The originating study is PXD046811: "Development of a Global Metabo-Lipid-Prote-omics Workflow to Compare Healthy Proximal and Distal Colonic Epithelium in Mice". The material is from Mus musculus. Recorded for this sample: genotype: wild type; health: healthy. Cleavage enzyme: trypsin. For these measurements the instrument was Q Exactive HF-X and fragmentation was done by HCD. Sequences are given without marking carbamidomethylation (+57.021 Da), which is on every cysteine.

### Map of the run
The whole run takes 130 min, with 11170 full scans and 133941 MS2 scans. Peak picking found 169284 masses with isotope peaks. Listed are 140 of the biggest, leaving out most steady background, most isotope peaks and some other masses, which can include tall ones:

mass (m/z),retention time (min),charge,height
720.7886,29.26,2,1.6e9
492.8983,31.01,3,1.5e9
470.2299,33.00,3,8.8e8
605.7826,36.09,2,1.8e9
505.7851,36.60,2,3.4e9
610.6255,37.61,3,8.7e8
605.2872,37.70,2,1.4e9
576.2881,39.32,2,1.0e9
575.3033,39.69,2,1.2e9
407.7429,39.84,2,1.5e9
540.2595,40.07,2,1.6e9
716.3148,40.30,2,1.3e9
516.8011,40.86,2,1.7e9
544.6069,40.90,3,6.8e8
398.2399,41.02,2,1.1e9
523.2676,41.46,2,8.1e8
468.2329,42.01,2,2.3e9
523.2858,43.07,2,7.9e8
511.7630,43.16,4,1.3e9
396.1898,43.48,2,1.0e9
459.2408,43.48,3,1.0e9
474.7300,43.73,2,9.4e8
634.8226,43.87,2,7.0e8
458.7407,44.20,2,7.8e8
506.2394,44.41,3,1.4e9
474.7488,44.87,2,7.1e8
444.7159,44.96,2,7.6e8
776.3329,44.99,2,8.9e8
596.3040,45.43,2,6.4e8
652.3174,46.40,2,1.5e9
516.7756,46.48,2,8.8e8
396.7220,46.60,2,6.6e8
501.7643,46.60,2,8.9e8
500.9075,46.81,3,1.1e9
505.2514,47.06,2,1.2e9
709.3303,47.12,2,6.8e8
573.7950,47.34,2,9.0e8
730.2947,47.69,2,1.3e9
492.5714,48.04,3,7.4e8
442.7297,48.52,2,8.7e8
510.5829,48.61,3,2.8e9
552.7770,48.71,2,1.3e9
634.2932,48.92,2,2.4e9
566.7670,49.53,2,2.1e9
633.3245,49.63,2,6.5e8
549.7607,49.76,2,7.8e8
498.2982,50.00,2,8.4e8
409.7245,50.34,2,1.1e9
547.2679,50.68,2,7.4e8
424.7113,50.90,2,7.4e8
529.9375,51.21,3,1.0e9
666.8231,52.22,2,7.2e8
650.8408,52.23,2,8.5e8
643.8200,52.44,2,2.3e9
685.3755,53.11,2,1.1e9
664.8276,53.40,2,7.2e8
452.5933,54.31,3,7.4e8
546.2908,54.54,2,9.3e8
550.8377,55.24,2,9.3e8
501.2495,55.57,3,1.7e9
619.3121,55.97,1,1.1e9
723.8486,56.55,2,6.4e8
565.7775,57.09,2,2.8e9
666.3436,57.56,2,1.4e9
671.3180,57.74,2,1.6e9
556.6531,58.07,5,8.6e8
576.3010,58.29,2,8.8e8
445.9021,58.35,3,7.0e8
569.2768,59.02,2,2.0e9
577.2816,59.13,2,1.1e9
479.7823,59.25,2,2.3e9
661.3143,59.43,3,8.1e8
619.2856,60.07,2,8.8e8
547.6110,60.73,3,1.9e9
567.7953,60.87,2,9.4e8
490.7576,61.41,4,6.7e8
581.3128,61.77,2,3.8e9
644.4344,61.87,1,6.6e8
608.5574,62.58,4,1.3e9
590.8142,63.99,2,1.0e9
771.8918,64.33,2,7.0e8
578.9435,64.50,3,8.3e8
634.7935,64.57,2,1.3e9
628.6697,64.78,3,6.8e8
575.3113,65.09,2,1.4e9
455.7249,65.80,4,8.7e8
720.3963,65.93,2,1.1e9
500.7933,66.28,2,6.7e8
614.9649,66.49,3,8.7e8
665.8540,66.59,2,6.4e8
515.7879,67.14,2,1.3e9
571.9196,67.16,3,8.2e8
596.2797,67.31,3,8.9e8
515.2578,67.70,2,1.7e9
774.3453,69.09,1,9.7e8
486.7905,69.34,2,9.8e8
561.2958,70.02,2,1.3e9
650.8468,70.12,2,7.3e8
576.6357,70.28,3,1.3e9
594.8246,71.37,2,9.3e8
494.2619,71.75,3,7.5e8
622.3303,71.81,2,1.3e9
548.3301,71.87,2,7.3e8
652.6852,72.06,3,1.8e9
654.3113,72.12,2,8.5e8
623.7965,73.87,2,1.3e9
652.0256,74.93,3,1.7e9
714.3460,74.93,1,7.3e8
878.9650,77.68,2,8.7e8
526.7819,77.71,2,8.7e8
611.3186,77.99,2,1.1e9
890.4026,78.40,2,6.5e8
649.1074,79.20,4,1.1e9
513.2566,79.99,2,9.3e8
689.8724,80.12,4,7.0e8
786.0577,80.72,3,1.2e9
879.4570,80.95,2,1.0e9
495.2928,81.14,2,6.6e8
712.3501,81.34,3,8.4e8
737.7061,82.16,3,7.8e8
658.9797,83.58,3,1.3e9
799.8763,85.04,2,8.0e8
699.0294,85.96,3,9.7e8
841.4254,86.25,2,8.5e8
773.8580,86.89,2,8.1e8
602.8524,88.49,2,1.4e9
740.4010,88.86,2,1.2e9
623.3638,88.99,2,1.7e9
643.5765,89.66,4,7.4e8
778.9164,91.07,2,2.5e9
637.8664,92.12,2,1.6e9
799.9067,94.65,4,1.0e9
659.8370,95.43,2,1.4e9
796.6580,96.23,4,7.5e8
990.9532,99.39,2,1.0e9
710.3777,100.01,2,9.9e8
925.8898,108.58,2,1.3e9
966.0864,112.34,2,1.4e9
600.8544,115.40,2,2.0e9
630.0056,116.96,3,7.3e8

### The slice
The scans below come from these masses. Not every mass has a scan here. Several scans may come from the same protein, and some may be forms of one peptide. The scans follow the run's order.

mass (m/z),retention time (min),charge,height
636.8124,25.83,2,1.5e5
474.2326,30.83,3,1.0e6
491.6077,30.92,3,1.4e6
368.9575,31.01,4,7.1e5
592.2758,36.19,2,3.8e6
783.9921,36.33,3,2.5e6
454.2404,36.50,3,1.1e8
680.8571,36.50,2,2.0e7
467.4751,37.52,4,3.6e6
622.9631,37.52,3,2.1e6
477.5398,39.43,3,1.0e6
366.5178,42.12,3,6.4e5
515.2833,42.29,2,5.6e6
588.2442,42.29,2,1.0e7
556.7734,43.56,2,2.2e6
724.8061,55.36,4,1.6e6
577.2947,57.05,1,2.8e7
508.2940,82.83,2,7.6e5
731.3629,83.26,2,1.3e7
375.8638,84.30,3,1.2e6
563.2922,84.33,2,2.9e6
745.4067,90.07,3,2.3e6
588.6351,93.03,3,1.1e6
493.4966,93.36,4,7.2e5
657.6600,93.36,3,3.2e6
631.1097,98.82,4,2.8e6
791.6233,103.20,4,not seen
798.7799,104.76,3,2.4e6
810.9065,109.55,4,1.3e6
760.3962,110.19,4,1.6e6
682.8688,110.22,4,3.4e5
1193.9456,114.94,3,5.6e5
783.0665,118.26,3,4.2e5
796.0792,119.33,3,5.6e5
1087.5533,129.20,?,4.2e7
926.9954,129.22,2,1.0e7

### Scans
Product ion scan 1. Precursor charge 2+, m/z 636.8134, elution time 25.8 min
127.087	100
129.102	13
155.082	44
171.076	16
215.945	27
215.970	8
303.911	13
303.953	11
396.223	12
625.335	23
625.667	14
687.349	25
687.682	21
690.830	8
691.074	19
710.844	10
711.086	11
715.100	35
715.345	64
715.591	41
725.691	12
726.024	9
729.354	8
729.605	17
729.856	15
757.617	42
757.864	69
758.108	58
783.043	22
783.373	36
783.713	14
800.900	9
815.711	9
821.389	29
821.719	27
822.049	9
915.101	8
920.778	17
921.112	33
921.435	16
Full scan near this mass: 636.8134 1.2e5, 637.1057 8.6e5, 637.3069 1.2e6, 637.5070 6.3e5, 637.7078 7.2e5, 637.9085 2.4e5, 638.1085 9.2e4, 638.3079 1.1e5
First choice: none found

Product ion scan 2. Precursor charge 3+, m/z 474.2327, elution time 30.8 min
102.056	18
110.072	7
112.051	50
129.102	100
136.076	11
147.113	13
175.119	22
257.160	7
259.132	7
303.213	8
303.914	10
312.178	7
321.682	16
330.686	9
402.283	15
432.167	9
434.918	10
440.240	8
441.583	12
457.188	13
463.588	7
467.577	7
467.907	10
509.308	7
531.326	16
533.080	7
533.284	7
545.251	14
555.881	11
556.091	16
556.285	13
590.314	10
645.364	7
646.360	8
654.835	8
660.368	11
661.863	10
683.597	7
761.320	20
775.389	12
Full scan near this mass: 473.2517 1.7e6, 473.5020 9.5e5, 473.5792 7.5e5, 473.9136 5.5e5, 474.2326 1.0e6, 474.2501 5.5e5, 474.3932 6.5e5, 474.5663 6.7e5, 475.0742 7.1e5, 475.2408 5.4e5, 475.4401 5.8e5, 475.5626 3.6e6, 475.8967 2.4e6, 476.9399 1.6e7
First choice: EN[Deamidated]RSLCEEVKR
Match confidence: 90%
From: Desmoplakin (Dsp, E9Q557)
Peak annotations: 102.056 a1; 175.119 y1; 257.160 y4-H2O++; 303.213 y2; 321.682 y5-H2O++; 330.686 y5++; 402.283 y3; 531.326 y4; 660.368 y5; 761.320 b6

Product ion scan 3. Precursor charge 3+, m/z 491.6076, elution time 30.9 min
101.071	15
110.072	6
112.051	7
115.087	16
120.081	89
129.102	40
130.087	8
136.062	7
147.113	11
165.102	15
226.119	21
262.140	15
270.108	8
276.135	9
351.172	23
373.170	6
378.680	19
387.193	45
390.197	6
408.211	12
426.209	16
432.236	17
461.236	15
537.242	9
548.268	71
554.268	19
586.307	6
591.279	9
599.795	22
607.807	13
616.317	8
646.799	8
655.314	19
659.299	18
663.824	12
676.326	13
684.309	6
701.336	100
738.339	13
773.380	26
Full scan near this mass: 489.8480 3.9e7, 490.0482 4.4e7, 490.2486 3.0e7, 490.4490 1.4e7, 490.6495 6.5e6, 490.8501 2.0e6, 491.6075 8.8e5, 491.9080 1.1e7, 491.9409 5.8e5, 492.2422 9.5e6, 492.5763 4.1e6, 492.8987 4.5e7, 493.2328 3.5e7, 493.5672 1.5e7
First choice: LKQLVDKETNER
Match confidence: 60%
From: Desmoplakin (Dsp, E9Q557), if the peptide is right
Peak annotations: 101.071 imm Q; 607.807 y10-NH3++; 616.317 y10++

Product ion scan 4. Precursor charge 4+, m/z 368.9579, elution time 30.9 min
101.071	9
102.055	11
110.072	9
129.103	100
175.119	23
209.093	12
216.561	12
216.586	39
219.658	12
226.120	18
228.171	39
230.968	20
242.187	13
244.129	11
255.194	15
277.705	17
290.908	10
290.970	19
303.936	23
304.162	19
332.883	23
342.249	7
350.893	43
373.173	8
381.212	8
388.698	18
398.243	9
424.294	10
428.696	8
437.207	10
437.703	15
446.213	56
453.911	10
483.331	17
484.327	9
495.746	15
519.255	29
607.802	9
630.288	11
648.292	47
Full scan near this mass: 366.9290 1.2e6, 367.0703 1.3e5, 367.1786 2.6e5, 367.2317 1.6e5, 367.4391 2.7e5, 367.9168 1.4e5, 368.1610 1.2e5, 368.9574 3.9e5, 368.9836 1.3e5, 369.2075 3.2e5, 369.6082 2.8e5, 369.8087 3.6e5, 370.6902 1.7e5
First choice: LKQLVDKETNER
Match confidence: 99%
From: Desmoplakin (Dsp, E9Q557)
Peak annotations: 101.071 imm Q; 102.055 imm E; 175.119 y1; 242.187 b2; 304.162 y2; 342.249 a3; 373.173 int DKE; 388.698 y6++; 437.207 y7-H2O++; 437.703 y7-NH3++; 446.213 y7++; 453.911 y11+++; 483.331 b4; 495.746 y8++; 519.255 y4; 607.802 y10-NH3++; 630.288 y5-H2O; 648.292 y5

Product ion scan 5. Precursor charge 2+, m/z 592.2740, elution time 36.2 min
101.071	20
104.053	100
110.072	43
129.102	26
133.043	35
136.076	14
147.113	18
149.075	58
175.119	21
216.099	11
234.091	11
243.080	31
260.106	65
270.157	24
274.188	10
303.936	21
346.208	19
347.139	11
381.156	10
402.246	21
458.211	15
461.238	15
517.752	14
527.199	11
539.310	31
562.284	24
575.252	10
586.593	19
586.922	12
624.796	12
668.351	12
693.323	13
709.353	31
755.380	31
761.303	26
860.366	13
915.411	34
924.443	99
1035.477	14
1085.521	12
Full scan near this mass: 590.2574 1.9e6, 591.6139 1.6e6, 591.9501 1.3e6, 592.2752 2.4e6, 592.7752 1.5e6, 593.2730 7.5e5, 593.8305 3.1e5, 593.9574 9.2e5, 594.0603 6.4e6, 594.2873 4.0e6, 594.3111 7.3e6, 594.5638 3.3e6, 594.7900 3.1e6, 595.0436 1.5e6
First choice: MQSQFTDAQK
Match confidence: 99%
From: Desmoplakin (Dsp, E9Q557)
Peak annotations: 101.071 imm Q; 104.053 imm M; 129.102 y1-H2O; 147.113 y1; 216.099 int QS; 243.080 b2-NH3; 260.106 b2; 346.208 y3; 347.139 b3; 461.238 y4; 517.752 y9-H2O++; 562.284 y5; 709.353 y6; 924.443 y8; 1035.477 y9-NH3

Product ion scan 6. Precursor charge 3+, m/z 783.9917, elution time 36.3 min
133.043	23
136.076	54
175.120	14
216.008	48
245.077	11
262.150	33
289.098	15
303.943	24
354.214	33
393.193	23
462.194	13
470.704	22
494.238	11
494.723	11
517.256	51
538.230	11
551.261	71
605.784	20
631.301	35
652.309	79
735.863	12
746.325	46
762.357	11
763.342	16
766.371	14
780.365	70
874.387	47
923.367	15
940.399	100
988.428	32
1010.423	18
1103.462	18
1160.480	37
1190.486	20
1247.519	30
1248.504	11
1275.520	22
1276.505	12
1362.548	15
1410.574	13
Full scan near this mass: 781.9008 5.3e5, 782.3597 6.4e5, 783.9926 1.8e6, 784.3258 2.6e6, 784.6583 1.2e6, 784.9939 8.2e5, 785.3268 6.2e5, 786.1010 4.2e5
First choice: RCTVNDQNSDGYCQTGTMSR
Match confidence: 99%
From: Desmoplakin (Dsp, E9Q557)
Peak annotations: 133.043 imm C(cam); 136.076 imm Y; 175.120 y1; 262.150 y2; 289.098 int CQ; 393.193 y3; 462.194 y8-NH3++; 470.704 y8++; 494.238 y4; 494.723 b8++; 517.256 b4; 538.230 b9++; 551.261 y5; 631.301 b5; 652.309 y6; 746.325 b6; 762.357 y7-H2O; 763.342 y7-NH3; 780.365 y7; 874.387 b7; 923.367 y8-NH3; 940.399 y8; 988.428 b8; 1103.462 y9; 1160.480 y10; 1190.486 b10; 1247.519 b11; 1275.520 y11; 1362.548 y12; 1410.574 b12

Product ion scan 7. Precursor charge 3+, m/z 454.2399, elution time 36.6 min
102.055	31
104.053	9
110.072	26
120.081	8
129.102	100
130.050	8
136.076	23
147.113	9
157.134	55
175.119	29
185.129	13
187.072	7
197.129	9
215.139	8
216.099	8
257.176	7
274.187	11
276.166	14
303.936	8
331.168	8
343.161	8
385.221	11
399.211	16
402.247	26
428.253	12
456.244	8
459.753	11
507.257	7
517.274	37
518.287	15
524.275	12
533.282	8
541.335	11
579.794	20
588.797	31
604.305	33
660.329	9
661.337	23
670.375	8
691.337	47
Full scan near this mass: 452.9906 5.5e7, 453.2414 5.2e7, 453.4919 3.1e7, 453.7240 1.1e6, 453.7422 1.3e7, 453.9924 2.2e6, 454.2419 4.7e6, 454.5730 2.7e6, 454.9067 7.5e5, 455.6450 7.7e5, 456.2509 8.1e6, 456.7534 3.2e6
First choice: ALEEANSKLETR
Match confidence: 95%
From: Keratin, type I cytoskeletal 23 (Krt23, Q99PS0) (or a close relative), a common contaminant
Peak annotations: 102.055 imm E; 157.134 a2; 175.119 y1; 185.129 b2; 276.166 y2; 459.753 y8++; 524.275 y9++; 579.794 y10-H2O++; 588.797 y10++
Looks chimeric with: LKGELESSDQVR, 3+, precursor 454.24. Ions: 274.187 y2; 402.247 y3; 428.253 b4; 517.274 y4; 541.335 b5; 604.305 y5; 670.375 b6; 691.337 y6

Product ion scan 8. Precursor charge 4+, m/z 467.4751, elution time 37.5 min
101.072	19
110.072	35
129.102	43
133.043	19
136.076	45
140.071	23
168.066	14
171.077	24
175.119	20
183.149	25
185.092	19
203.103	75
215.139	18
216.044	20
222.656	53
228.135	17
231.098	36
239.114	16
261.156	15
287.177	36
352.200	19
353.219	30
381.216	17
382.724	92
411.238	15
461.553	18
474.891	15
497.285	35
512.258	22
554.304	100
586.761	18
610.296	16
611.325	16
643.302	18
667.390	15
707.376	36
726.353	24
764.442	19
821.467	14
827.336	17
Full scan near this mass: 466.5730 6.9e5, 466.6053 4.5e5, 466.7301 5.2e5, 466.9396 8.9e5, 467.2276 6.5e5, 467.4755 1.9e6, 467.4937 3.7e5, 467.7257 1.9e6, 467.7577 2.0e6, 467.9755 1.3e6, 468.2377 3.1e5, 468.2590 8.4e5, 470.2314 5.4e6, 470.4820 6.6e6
First choice: TEITHLGTCQDVNHNK
Match confidence: 99%
From: Desmoplakin (Dsp, E9Q557)
Peak annotations: 101.072 imm Q; 110.072 imm H; 129.102 y1-H2O; 133.043 imm C(cam); 203.103 a2; 231.098 b2; 261.156 y2; 352.200 int ITH; 474.891 y12+++; 512.258 y4; 586.761 y10++; 611.325 y5; 643.302 y11++; 726.353 y6

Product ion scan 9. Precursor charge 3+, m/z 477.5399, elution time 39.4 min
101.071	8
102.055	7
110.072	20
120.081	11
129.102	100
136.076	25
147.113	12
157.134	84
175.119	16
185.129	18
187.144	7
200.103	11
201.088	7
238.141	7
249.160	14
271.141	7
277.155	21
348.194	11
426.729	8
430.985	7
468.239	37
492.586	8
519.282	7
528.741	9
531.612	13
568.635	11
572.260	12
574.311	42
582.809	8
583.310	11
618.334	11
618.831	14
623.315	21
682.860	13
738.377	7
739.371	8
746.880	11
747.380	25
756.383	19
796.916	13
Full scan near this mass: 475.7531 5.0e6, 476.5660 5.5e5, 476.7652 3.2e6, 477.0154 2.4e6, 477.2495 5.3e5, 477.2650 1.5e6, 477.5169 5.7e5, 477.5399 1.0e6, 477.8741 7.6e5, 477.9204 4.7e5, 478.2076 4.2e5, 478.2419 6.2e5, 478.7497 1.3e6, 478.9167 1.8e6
First choice: NMETFCEESRK
Match confidence: 90%
From: Leucine--tRNA ligase, cytoplasmic (Lars1, Q8BMJ2)
Peak annotations: 102.055 imm E; 120.081 imm F; 129.102 y1-H2O; 147.113 y1; 519.282 y4; 528.741 y8++

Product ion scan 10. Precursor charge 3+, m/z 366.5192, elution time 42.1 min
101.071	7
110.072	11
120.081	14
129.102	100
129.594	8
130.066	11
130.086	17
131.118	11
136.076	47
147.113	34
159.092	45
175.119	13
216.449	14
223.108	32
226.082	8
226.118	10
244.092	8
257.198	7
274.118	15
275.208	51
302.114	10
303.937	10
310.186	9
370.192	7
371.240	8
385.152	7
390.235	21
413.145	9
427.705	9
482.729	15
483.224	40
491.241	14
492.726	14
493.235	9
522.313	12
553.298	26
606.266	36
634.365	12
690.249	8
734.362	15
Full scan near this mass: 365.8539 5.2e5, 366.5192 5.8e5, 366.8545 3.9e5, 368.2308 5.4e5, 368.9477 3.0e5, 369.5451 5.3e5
First choice: ISYKDAMNR
Match confidence: 99%
From: Desmoplakin (Dsp, E9Q557)
Peak annotations: 136.076 imm Y; 175.119 y1; 491.241 y4; 606.266 y5; 734.362 y6

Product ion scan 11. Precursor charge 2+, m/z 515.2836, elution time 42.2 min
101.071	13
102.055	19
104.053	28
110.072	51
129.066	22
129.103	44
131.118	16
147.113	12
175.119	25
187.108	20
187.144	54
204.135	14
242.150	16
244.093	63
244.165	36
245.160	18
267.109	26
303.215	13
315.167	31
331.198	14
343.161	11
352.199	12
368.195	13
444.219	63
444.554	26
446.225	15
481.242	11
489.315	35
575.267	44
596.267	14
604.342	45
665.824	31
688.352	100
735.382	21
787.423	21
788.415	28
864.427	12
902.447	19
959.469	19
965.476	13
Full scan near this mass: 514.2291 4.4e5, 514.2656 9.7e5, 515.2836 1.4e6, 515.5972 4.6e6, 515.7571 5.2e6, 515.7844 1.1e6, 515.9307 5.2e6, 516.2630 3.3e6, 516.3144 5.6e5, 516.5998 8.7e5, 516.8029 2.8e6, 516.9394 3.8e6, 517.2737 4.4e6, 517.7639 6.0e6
First choice: LQEQIVDGK
Match confidence: 70%
Other candidates: QLPETKEGK, 10%
More than one sequence is compatible with the scan.
From: Keratin, type I cytoskeletal 23 (Krt23, Q99PS0) (or a close relative), a common contaminant, if the peptide is right
Peak annotations, taking the likeliest candidate: 101.071 imm Q; 102.055 imm E; 129.103 y1-H2O; 147.113 y1; 187.108 y2-NH3; 204.135 y2; 242.150 b2; 481.242 b4-H2O; 788.415 y7
Looks chimeric with: AGDVLEDSPK, 2+, precursor 515.76. Ions: 129.066 b2; 244.093 b3; 244.165 y2; 331.198 y3; 343.161 b4; 446.225 y4; 575.267 y5; 688.352 y6; 787.423 y7; 902.447 y8; 959.469 y9

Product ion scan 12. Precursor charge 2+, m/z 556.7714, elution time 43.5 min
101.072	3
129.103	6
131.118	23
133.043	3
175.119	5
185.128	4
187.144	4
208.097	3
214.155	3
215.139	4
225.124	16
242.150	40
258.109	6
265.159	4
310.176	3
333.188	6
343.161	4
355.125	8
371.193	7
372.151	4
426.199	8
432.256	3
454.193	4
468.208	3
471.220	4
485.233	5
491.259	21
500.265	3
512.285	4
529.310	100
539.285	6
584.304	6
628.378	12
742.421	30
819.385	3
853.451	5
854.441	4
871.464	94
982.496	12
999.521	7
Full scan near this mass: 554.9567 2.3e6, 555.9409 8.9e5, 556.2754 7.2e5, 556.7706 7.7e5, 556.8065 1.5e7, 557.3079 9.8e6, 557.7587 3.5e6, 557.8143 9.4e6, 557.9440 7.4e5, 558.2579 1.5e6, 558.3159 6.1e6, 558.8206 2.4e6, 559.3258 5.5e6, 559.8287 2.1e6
First choice: unknown
Part of the spectrum fits: IQENVPVGTR, 2+, precursor 556.81. Ions: 175.119 y1; 242.150 b2; 333.188 y3; 371.193 b3; 432.256 y4; 485.233 b4; 529.310 y5; 584.304 b5; 628.378 y6; 742.421 y7; 871.464 y8; 999.521 y9

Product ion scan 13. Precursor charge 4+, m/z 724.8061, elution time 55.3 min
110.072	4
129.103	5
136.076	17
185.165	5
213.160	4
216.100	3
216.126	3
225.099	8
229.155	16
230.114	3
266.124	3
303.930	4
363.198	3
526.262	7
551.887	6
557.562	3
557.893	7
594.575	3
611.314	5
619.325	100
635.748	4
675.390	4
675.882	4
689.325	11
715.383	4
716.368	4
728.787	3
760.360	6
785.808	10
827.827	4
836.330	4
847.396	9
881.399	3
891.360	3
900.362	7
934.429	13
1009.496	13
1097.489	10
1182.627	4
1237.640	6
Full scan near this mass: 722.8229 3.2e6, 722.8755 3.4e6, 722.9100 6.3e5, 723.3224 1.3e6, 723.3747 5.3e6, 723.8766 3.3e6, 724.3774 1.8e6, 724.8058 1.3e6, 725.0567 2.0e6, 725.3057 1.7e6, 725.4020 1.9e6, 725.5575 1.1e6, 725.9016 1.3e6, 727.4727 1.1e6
First choice: SHSDNDRPNCSWNTQYSSAYYTSR
Match confidence: 99%
From: Isoform 3 of Serine/arginine-rich splicing factor 10 (Srsf10, Q9R0U0-3)
Peak annotations: 110.072 imm H; 136.076 imm Y; 225.099 b2; 363.198 y3; 526.262 y4; 557.893 b14+++; 635.748 b11++; 689.325 y5; 728.787 b12++; 760.360 y6; 785.808 b13++; 827.827 b14-NH3++; 836.330 b14++; 847.396 y7; 900.362 b15++; 934.429 y8; 1097.489 y9

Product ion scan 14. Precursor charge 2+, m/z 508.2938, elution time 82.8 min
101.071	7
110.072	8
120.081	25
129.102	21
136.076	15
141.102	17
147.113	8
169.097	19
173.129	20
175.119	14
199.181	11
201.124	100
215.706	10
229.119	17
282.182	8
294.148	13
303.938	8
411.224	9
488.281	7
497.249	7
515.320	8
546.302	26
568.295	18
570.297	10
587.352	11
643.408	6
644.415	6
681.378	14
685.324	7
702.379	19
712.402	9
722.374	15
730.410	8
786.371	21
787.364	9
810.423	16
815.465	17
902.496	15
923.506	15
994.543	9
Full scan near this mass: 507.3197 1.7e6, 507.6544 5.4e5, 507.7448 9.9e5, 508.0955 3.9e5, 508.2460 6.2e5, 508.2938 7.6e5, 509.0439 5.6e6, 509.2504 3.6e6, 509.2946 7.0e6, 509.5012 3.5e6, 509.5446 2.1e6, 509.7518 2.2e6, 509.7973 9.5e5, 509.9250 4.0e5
First choice: LSLDVEALR
Match confidence: 99%
From: Desmoplakin (Dsp, E9Q557)
Peak annotations: 173.129 a2; 175.119 y1; 201.124 b2; 411.224 b4-H2O; 488.281 y4; 587.352 y5; 702.379 y6; 815.465 y7; 902.496 y8
Looks chimeric with: KISSVQSIVPALEIANAHR, 4+, precursor 509.04. Ions: 515.320 b5; 568.295 y5; 681.378 y6; 730.410 b7; 810.423 y7; 923.506 y8; 994.543 y9

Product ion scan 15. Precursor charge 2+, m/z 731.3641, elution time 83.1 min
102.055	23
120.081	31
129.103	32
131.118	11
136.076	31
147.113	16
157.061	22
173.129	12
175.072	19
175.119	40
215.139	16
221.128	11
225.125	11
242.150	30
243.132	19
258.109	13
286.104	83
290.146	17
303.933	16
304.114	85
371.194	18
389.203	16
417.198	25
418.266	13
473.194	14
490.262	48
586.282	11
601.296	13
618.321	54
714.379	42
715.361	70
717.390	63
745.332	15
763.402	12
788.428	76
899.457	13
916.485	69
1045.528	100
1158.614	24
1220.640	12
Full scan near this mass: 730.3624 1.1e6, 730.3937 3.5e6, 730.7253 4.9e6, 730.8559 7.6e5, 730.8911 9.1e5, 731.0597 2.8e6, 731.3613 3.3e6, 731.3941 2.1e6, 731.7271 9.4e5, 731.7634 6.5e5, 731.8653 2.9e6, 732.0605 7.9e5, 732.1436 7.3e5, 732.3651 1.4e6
First choice: SSEIEQAVQSLDR
Match confidence: 99%
From: Actin-related protein 2/3 complex subunit 5-like protein (Arpc5l, Q9D898)
Peak annotations: 102.055 imm E; 157.061 b2-H2O; 175.072 b2; 175.119 y1; 215.139 int EI-CO; 225.125 int EI-H2O; 243.132 int EI; 258.109 int EQ; 286.104 b3-H2O; 290.146 y2; 304.114 b3; 371.194 int IEQ; 389.203 a4; 417.198 b4; 490.262 y4; 601.296 y5-NH3; 618.321 y5; 717.390 y6; 745.332 b7; 788.428 y7; 899.457 y8-NH3; 916.485 y8; 1045.528 y9; 1158.614 y10

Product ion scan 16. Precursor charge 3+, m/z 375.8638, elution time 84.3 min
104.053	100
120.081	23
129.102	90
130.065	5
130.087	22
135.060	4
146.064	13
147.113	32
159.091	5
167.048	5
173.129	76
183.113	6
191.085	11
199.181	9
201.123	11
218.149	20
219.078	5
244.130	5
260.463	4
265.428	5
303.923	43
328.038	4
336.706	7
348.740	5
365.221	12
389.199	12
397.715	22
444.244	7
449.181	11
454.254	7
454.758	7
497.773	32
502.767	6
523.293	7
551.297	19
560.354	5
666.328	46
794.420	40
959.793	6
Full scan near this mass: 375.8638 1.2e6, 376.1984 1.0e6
First choice: MSLKDWFAK
Match confidence: 99%
From: Transcription elongation factor SPT5 (Supt5h, O55201)
Peak annotations: 104.053 imm M; 120.081 imm F; 129.102 y1-H2O; 130.087 y1-NH3; 147.113 y1; 159.091 imm W; 183.113 y3++; 191.085 a2; 201.123 y2-NH3; 218.149 y2; 219.078 b2; 244.130 int KD; 365.221 y3; 389.199 y6-NH3++; 397.715 y6++; 444.244 int SLKD; 449.181 int DWF; 454.254 y7++; 454.758 y7++ isotope; 497.773 y8++; 551.297 y4; 666.328 y5; 794.420 y6

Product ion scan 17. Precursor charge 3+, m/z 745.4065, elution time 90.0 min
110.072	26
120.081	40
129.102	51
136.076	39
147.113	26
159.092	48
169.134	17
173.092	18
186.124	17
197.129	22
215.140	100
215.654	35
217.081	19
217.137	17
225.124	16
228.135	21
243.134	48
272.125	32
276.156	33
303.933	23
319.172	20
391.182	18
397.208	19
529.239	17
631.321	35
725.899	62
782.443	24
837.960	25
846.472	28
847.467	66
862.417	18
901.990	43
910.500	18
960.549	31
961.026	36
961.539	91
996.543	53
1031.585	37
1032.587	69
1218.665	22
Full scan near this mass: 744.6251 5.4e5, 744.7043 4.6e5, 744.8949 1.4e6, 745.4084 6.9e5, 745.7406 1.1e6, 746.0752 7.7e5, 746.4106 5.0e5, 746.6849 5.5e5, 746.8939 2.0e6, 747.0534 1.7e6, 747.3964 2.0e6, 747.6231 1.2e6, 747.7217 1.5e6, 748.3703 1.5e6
First choice: ELATQQLPHLLKDVGSLDEK
Match confidence: 99%
From: Protein S100-A13 (S100a13, P97352)
Peak annotations: 110.072 imm H; 129.102 y1-H2O; 147.113 y1; 173.092 int AT; 215.140 a2; 225.124 b2-H2O; 243.134 b2; 276.156 y2; 391.182 y3; 397.208 b4-H2O; 725.899 y13++; 782.443 y14++; 837.960 y15-NH3++; 846.472 y15++; 862.417 y8; 901.990 y16-NH3++; 910.500 y16++; 961.026 y17++; 996.543 y18++
Looks chimeric with: EAAWAISNLTISGR, 2+, precursor 744.89. Ions: 272.125 b3; 319.172 y3; 529.239 b5; 847.467 y8; 960.549 y9; 1031.585 y10

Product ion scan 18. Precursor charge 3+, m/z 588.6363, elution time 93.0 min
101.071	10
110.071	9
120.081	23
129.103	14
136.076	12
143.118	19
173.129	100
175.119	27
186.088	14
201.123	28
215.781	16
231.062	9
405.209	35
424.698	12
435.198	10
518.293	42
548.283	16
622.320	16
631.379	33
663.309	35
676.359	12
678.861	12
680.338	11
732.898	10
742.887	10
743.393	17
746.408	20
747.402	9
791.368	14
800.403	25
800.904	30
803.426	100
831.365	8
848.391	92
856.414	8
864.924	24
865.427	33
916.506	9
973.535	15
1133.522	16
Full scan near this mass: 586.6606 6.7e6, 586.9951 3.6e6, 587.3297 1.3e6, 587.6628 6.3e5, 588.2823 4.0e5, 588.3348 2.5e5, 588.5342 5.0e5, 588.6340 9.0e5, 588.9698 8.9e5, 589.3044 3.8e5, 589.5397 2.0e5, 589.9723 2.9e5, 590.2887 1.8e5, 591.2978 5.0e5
First choice: RYDLDQGLGDLLTER
Match confidence: 99%
From: E3 ubiquitin-protein ligase BRE1A (Rnf20, Q5DTM8)
Peak annotations: 101.071 imm Q; 136.076 imm Y; 175.119 y1; 186.088 int QG; 405.209 y3; 424.698 b7++; 435.198 b3; 518.293 y4; 548.283 b4; 631.379 y5; 663.309 b5; 746.408 y6; 791.368 b6; 803.426 y7; 831.365 b7-NH3; 848.391 b7; 916.506 y8; 973.535 y9; 1133.522 b10

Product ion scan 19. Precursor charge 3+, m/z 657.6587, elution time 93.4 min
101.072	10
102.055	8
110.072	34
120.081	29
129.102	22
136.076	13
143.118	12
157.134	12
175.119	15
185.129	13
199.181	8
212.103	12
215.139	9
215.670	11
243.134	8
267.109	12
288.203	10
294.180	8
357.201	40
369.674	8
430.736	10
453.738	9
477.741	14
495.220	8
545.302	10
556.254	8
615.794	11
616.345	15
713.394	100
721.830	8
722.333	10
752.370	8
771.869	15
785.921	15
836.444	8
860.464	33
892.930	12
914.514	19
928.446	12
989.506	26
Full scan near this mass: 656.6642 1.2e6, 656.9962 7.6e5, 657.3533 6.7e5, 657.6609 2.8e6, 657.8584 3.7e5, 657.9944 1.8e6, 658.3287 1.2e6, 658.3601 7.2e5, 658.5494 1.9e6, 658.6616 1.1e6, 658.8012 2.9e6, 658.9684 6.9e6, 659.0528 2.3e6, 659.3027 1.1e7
First choice: HEDLKDMLEFPAQELR
Match confidence: 99%
From: Transcription elongation factor SPT5 (Supt5h, O55201)
Peak annotations: 101.072 imm Q; 102.055 imm E; 110.072 imm H; 120.081 imm F; 175.119 y1; 215.139 int LE-CO; 243.134 int LE; 267.109 b2; 288.203 y2; 357.201 y6++; 369.674 b6++; 430.736 y7++; 495.220 b4; 545.302 y4; 556.254 b9++; 616.345 y5; 713.394 y6; 860.464 y7; 989.506 y8

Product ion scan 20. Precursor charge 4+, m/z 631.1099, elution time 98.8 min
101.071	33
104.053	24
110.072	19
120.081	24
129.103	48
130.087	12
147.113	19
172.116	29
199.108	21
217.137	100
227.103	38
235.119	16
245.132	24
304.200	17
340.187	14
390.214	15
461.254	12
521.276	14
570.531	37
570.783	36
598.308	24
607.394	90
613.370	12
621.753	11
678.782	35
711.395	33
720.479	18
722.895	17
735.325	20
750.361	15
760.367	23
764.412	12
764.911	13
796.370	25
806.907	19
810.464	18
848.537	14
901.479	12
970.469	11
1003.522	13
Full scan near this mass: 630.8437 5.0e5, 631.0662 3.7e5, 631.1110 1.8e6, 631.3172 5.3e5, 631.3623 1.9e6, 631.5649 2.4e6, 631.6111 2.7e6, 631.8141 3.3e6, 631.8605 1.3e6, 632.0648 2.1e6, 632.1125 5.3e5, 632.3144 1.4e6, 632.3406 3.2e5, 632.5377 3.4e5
First choice: KGSLNINEFKELATQQLPHLLK
Match confidence: 90%
From: Protein S100-A13 (S100a13, P97352)
Peak annotations: 101.071 imm Q; 110.072 imm H; 120.081 imm F; 129.103 y1-H2O; 130.087 y1-NH3; 147.113 y1; 304.200 y5++; 607.394 y5; 613.370 b6; 720.479 y6; 722.895 b13++; 764.412 b14-H2O++; 764.911 b14-NH3++; 848.537 y7; 901.479 b16++; 1003.522 b9
Looks chimeric with: MLPELFQCHGSADNLVLHAWGK, 4+, precursor 631.56. Ions: 245.132 b2; 390.214 y3; 461.254 y4; 598.308 y5; 711.395 y6; 810.464 y7

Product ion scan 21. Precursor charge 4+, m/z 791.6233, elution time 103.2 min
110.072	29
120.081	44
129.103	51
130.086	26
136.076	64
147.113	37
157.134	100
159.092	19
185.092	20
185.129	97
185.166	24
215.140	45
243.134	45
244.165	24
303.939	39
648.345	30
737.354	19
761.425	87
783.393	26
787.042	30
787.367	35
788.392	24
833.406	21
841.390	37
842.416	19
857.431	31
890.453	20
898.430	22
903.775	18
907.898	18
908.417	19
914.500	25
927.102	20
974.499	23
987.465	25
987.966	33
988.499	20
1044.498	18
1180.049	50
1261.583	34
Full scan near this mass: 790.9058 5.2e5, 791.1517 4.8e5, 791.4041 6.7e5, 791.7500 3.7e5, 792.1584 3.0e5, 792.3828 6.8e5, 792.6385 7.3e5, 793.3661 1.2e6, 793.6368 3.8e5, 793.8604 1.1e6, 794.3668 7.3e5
First choice: no peptide assigned

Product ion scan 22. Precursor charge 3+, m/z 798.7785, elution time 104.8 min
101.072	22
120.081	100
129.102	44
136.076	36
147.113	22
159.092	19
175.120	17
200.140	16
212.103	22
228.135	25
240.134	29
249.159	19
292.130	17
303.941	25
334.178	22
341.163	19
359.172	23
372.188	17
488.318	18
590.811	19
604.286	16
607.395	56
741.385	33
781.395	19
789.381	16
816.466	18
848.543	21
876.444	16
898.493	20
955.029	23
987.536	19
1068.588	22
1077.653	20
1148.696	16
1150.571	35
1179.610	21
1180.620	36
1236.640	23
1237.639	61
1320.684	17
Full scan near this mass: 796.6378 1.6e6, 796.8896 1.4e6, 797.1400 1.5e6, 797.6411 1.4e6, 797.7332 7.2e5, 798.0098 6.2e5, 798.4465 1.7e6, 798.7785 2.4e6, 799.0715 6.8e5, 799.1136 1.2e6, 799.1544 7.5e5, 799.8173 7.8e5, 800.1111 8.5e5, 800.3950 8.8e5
First choice: GSLNINEFKELATQQLPHLLK as its M+1 isotope
Match confidence: 90%
From: Protein S100-A13 (S100a13, P97352)
Peak annotations: 101.072 imm Q; 120.081 imm F; 129.102 y1-H2O; 147.113 y1; 240.134 b3-H2O; 372.188 b4; 607.395 y5; 848.543 y7; 955.029 y16++; 1068.588 y18++; 1077.653 y9; 1148.696 y10

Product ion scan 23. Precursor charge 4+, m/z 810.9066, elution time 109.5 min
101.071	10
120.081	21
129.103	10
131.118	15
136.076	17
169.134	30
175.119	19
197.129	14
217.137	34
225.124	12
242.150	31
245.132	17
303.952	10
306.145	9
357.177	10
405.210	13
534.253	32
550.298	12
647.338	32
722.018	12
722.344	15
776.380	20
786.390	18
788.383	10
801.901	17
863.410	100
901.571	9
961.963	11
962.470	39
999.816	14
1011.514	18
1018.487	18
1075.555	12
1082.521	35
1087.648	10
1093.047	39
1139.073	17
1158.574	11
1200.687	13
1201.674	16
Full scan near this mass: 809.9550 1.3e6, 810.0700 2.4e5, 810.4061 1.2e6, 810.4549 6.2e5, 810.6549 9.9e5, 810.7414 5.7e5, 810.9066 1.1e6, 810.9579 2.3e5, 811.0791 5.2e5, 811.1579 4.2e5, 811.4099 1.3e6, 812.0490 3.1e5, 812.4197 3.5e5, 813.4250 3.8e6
First choice: LQDFYDSTAGKFSHPEIVQLVSELETER as its M+2 isotope
Match confidence: 90%
From: 5'-deoxynucleotidase HDDC2 (Hddc2, Q3SXD3)
Peak annotations: 101.071 imm Q; 120.081 imm F; 136.076 imm Y; 175.119 y1; 225.124 b2-NH3; 242.150 b2; 357.177 b3; 405.210 y3; 534.253 y4; 647.338 y5; 722.018 b19+++; 776.380 y6; 863.410 y7; 962.470 y8; 999.816 y26+++; 1018.487 b18++; 1075.555 y9; 1082.521 b19++; 1139.073 b20++

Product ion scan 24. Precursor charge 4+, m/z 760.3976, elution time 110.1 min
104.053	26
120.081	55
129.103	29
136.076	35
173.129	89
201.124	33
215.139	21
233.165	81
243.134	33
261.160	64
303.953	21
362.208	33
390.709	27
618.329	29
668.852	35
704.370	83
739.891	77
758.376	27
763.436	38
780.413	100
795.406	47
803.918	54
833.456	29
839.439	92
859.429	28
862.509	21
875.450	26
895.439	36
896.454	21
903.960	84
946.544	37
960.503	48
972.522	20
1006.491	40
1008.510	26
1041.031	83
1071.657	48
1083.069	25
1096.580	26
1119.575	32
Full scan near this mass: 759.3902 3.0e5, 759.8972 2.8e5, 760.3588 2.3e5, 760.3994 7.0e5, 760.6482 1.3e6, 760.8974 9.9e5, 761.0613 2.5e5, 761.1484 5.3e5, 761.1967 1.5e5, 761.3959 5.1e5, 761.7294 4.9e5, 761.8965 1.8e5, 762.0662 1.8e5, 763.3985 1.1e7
First choice: FITPESTVMLLEAQAATGGIIDPHRNEK
Match confidence: 99%
From: Desmoplakin (Dsp, E9Q557)
Peak annotations: 104.053 imm M; 120.081 imm F; 129.103 y1-H2O; 173.129 int TV-CO; 201.124 int TV; 215.139 int IT; 233.165 a2; 243.134 int LE; 261.160 b2; 362.208 b3; 390.709 y6++; 618.329 y11++; 668.852 y12++; 704.370 y13++; 739.891 y14++; 758.376 b7-H2O; 780.413 y6; 795.406 y15-NH3++; 803.918 y15++; 839.439 y16++; 875.450 b8; 895.439 y7; 903.960 y17++; 960.503 y18++; 1006.491 b9; 1119.575 b10

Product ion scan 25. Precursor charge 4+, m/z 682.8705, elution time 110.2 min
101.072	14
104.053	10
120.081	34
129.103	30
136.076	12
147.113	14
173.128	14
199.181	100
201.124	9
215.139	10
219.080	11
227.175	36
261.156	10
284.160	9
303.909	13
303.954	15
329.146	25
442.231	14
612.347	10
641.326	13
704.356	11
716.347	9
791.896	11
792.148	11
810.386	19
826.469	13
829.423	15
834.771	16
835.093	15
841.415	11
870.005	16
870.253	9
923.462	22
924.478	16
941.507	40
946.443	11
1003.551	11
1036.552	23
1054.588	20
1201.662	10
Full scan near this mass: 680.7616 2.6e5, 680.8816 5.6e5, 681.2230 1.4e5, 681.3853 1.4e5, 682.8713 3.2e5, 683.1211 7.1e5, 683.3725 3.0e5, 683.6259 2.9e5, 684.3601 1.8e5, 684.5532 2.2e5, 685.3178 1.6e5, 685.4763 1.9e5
First choice: IISTLANKSDEIQNFIDTLNHTLK
Match confidence: 90%
From: FSD1-like protein (Fsd1l, Q8BYN5)
Peak annotations: 101.072 imm Q; 120.081 imm F; 129.103 y1-H2O; 147.113 y1; 173.128 int IS-CO; 199.181 a2; 201.124 int IS; 215.139 int TL; 227.175 b2; 612.347 y5; 829.423 b15-NH3++; 834.771 y22+++; 924.478 y8-NH3; 941.507 y8; 1054.588 y9; 1201.662 y10

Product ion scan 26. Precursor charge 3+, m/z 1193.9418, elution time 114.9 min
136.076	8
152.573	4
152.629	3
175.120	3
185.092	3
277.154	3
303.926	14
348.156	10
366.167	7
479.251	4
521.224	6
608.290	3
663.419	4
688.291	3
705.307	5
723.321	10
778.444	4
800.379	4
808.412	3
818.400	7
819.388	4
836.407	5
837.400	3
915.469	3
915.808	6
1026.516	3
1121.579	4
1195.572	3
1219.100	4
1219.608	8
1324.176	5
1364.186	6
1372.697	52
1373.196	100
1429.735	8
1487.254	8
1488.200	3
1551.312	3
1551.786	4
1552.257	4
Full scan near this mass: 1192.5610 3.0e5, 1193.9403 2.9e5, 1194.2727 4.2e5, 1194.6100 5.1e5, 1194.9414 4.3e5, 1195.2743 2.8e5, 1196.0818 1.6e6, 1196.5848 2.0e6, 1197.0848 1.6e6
First choice: TTYLEDLPPLPEYELSPSKLGDEVDDVYLIR
Match confidence: 90%
From: G-rich sequence factor 1 (Grsf1, Q8C5Q4)
Peak annotations: 136.076 imm Y; 175.120 y1; 185.092 b2-H2O; 277.154 int YL; 348.156 b3-H2O; 366.167 b3; 479.251 b4; 521.224 int YLED; 608.290 b5; 663.419 y5; 705.307 b6-H2O; 723.321 b6; 778.444 y6; 808.412 a7; 818.400 b7-H2O; 836.407 b7; 1121.579 y9; 1219.100 y21++; 1219.608 y10-NH3; 1324.176 y23++; 1364.186 y24-NH3++; 1372.697 y24++; 1373.196 y24++ isotope; 1551.312 y27++

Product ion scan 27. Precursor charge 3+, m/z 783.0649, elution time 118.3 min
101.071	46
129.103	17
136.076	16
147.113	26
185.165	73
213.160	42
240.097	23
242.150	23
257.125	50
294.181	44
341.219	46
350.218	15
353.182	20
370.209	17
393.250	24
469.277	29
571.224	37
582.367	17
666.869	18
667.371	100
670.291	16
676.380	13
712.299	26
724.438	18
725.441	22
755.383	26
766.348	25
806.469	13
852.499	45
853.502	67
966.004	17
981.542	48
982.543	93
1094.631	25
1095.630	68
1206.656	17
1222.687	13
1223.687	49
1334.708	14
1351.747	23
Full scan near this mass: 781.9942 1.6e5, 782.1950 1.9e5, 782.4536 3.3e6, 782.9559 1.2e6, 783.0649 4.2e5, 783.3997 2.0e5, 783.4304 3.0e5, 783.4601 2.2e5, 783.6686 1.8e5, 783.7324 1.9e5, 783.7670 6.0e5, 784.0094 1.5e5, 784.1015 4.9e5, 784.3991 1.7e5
First choice: none found

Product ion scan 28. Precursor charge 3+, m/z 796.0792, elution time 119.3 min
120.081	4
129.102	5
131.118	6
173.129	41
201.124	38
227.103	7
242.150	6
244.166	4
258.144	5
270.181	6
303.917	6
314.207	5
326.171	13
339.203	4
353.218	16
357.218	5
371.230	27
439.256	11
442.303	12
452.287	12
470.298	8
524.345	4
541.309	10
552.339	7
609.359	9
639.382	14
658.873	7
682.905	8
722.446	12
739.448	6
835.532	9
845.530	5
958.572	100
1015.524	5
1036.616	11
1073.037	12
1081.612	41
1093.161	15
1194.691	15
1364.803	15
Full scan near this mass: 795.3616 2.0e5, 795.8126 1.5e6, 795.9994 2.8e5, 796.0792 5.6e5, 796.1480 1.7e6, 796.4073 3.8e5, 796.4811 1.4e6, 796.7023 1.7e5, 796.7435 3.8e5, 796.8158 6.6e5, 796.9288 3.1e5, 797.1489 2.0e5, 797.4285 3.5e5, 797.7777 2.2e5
First choice: LQDMQQIISHYEEELIQLR
Match confidence: 60%
From: Keratin, type I cytoskeletal 23 (Krt23, Q99PS0) (or a close relative), a common contaminant, if the peptide is right
Peak annotations: 242.150 b2; 1015.524 y16++; 1073.037 y17++

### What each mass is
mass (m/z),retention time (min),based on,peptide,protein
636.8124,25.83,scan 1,unknown,-
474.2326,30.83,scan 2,EN[Deamidated]RSLCEEVKR,Dsp
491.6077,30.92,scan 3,LKQLVDKETNER (uncertain),"Dsp, if the peptide is right"
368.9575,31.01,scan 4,LKQLVDKETNER,Dsp
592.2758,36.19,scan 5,MQSQFTDAQK,Dsp
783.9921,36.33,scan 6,RCTVNDQNSDGYCQTGTMSR,Dsp
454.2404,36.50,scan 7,ALEEANSKLETR,"Krt23 (or a close relative), a contaminant"
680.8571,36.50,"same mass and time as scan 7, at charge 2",ALEEANSKLETR,"Krt23 (or a close relative), a contaminant"
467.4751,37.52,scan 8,TEITHLGTCQDVNHNK,Dsp
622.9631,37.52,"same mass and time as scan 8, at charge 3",TEITHLGTCQDVNHNK,Dsp
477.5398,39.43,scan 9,NMETFCEESRK,Lars1
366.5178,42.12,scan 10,ISYKDAMNR,Dsp
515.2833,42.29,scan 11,LQEQIVDGK (uncertain),"Krt23 (or a close relative), a contaminant, if the peptide is right"
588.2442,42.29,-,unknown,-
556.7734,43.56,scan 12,unknown,-
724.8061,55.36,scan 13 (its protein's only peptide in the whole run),SHSDNDRPNCSWNTQYSSAYYTSR,Srsf10 (rests on one peptide)
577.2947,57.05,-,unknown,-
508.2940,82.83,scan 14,LSLDVEALR,Dsp
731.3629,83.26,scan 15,SSEIEQAVQSLDR,Arpc5l
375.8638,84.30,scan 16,MSLKDWFAK,Supt5h
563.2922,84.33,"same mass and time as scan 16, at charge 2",MSLKDWFAK,Supt5h
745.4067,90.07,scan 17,ELATQQLPHLLKDVGSLDEK,S100a13
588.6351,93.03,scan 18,RYDLDQGLGDLLTER,Rnf20
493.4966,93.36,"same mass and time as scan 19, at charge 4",HEDLKDMLEFPAQELR,Supt5h
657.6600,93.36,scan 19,HEDLKDMLEFPAQELR,Supt5h
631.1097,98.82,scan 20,KGSLNINEFKELATQQLPHLLK,S100a13
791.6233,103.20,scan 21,unknown,-
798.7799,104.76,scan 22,GSLNINEFKELATQQLPHLLK as its M+1 isotope,S100a13
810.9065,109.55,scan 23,LQDFYDSTAGKFSHPEIVQLVSELETER as its M+2 isotope,Hddc2
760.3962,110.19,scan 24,FITPESTVMLLEAQAATGGIIDPHRNEK,Dsp
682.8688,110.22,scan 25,IISTLANKSDEIQNFIDTLNHTLK,Fsd1l
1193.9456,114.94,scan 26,TTYLEDLPPLPEYELSPSKLGDEVDDVYLIR,Grsf1
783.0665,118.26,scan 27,unknown,-
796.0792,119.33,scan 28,LQDMQQIISHYEEELIQLR (uncertain),"Krt23 (or a close relative), a contaminant, if the peptide is right"
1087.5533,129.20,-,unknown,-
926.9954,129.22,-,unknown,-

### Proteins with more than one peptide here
- Scans 2, 4, 5, 6, 8, 10, 14 and 24: 8 peptides of Desmoplakin (Dsp, E9Q557). These scans cover residues 57-76, 620-629, 650-665, 1413-1423, 1498-1509, 1669-1677, 2051-2078 and 2795-2803 of its 2883 residues. Scan 3 may belong here too.
- Scans 16 and 19: 2 peptides of Transcription elongation factor SPT5 (Supt5h, O55201). These scans cover residues 318-326 and 452-467 of its 1082 residues.
- Scans 17, 20 and 22: 3 peptides of Protein S100-A13 (S100a13, P97352). These scans cover residues 30-59 of its 98 residues.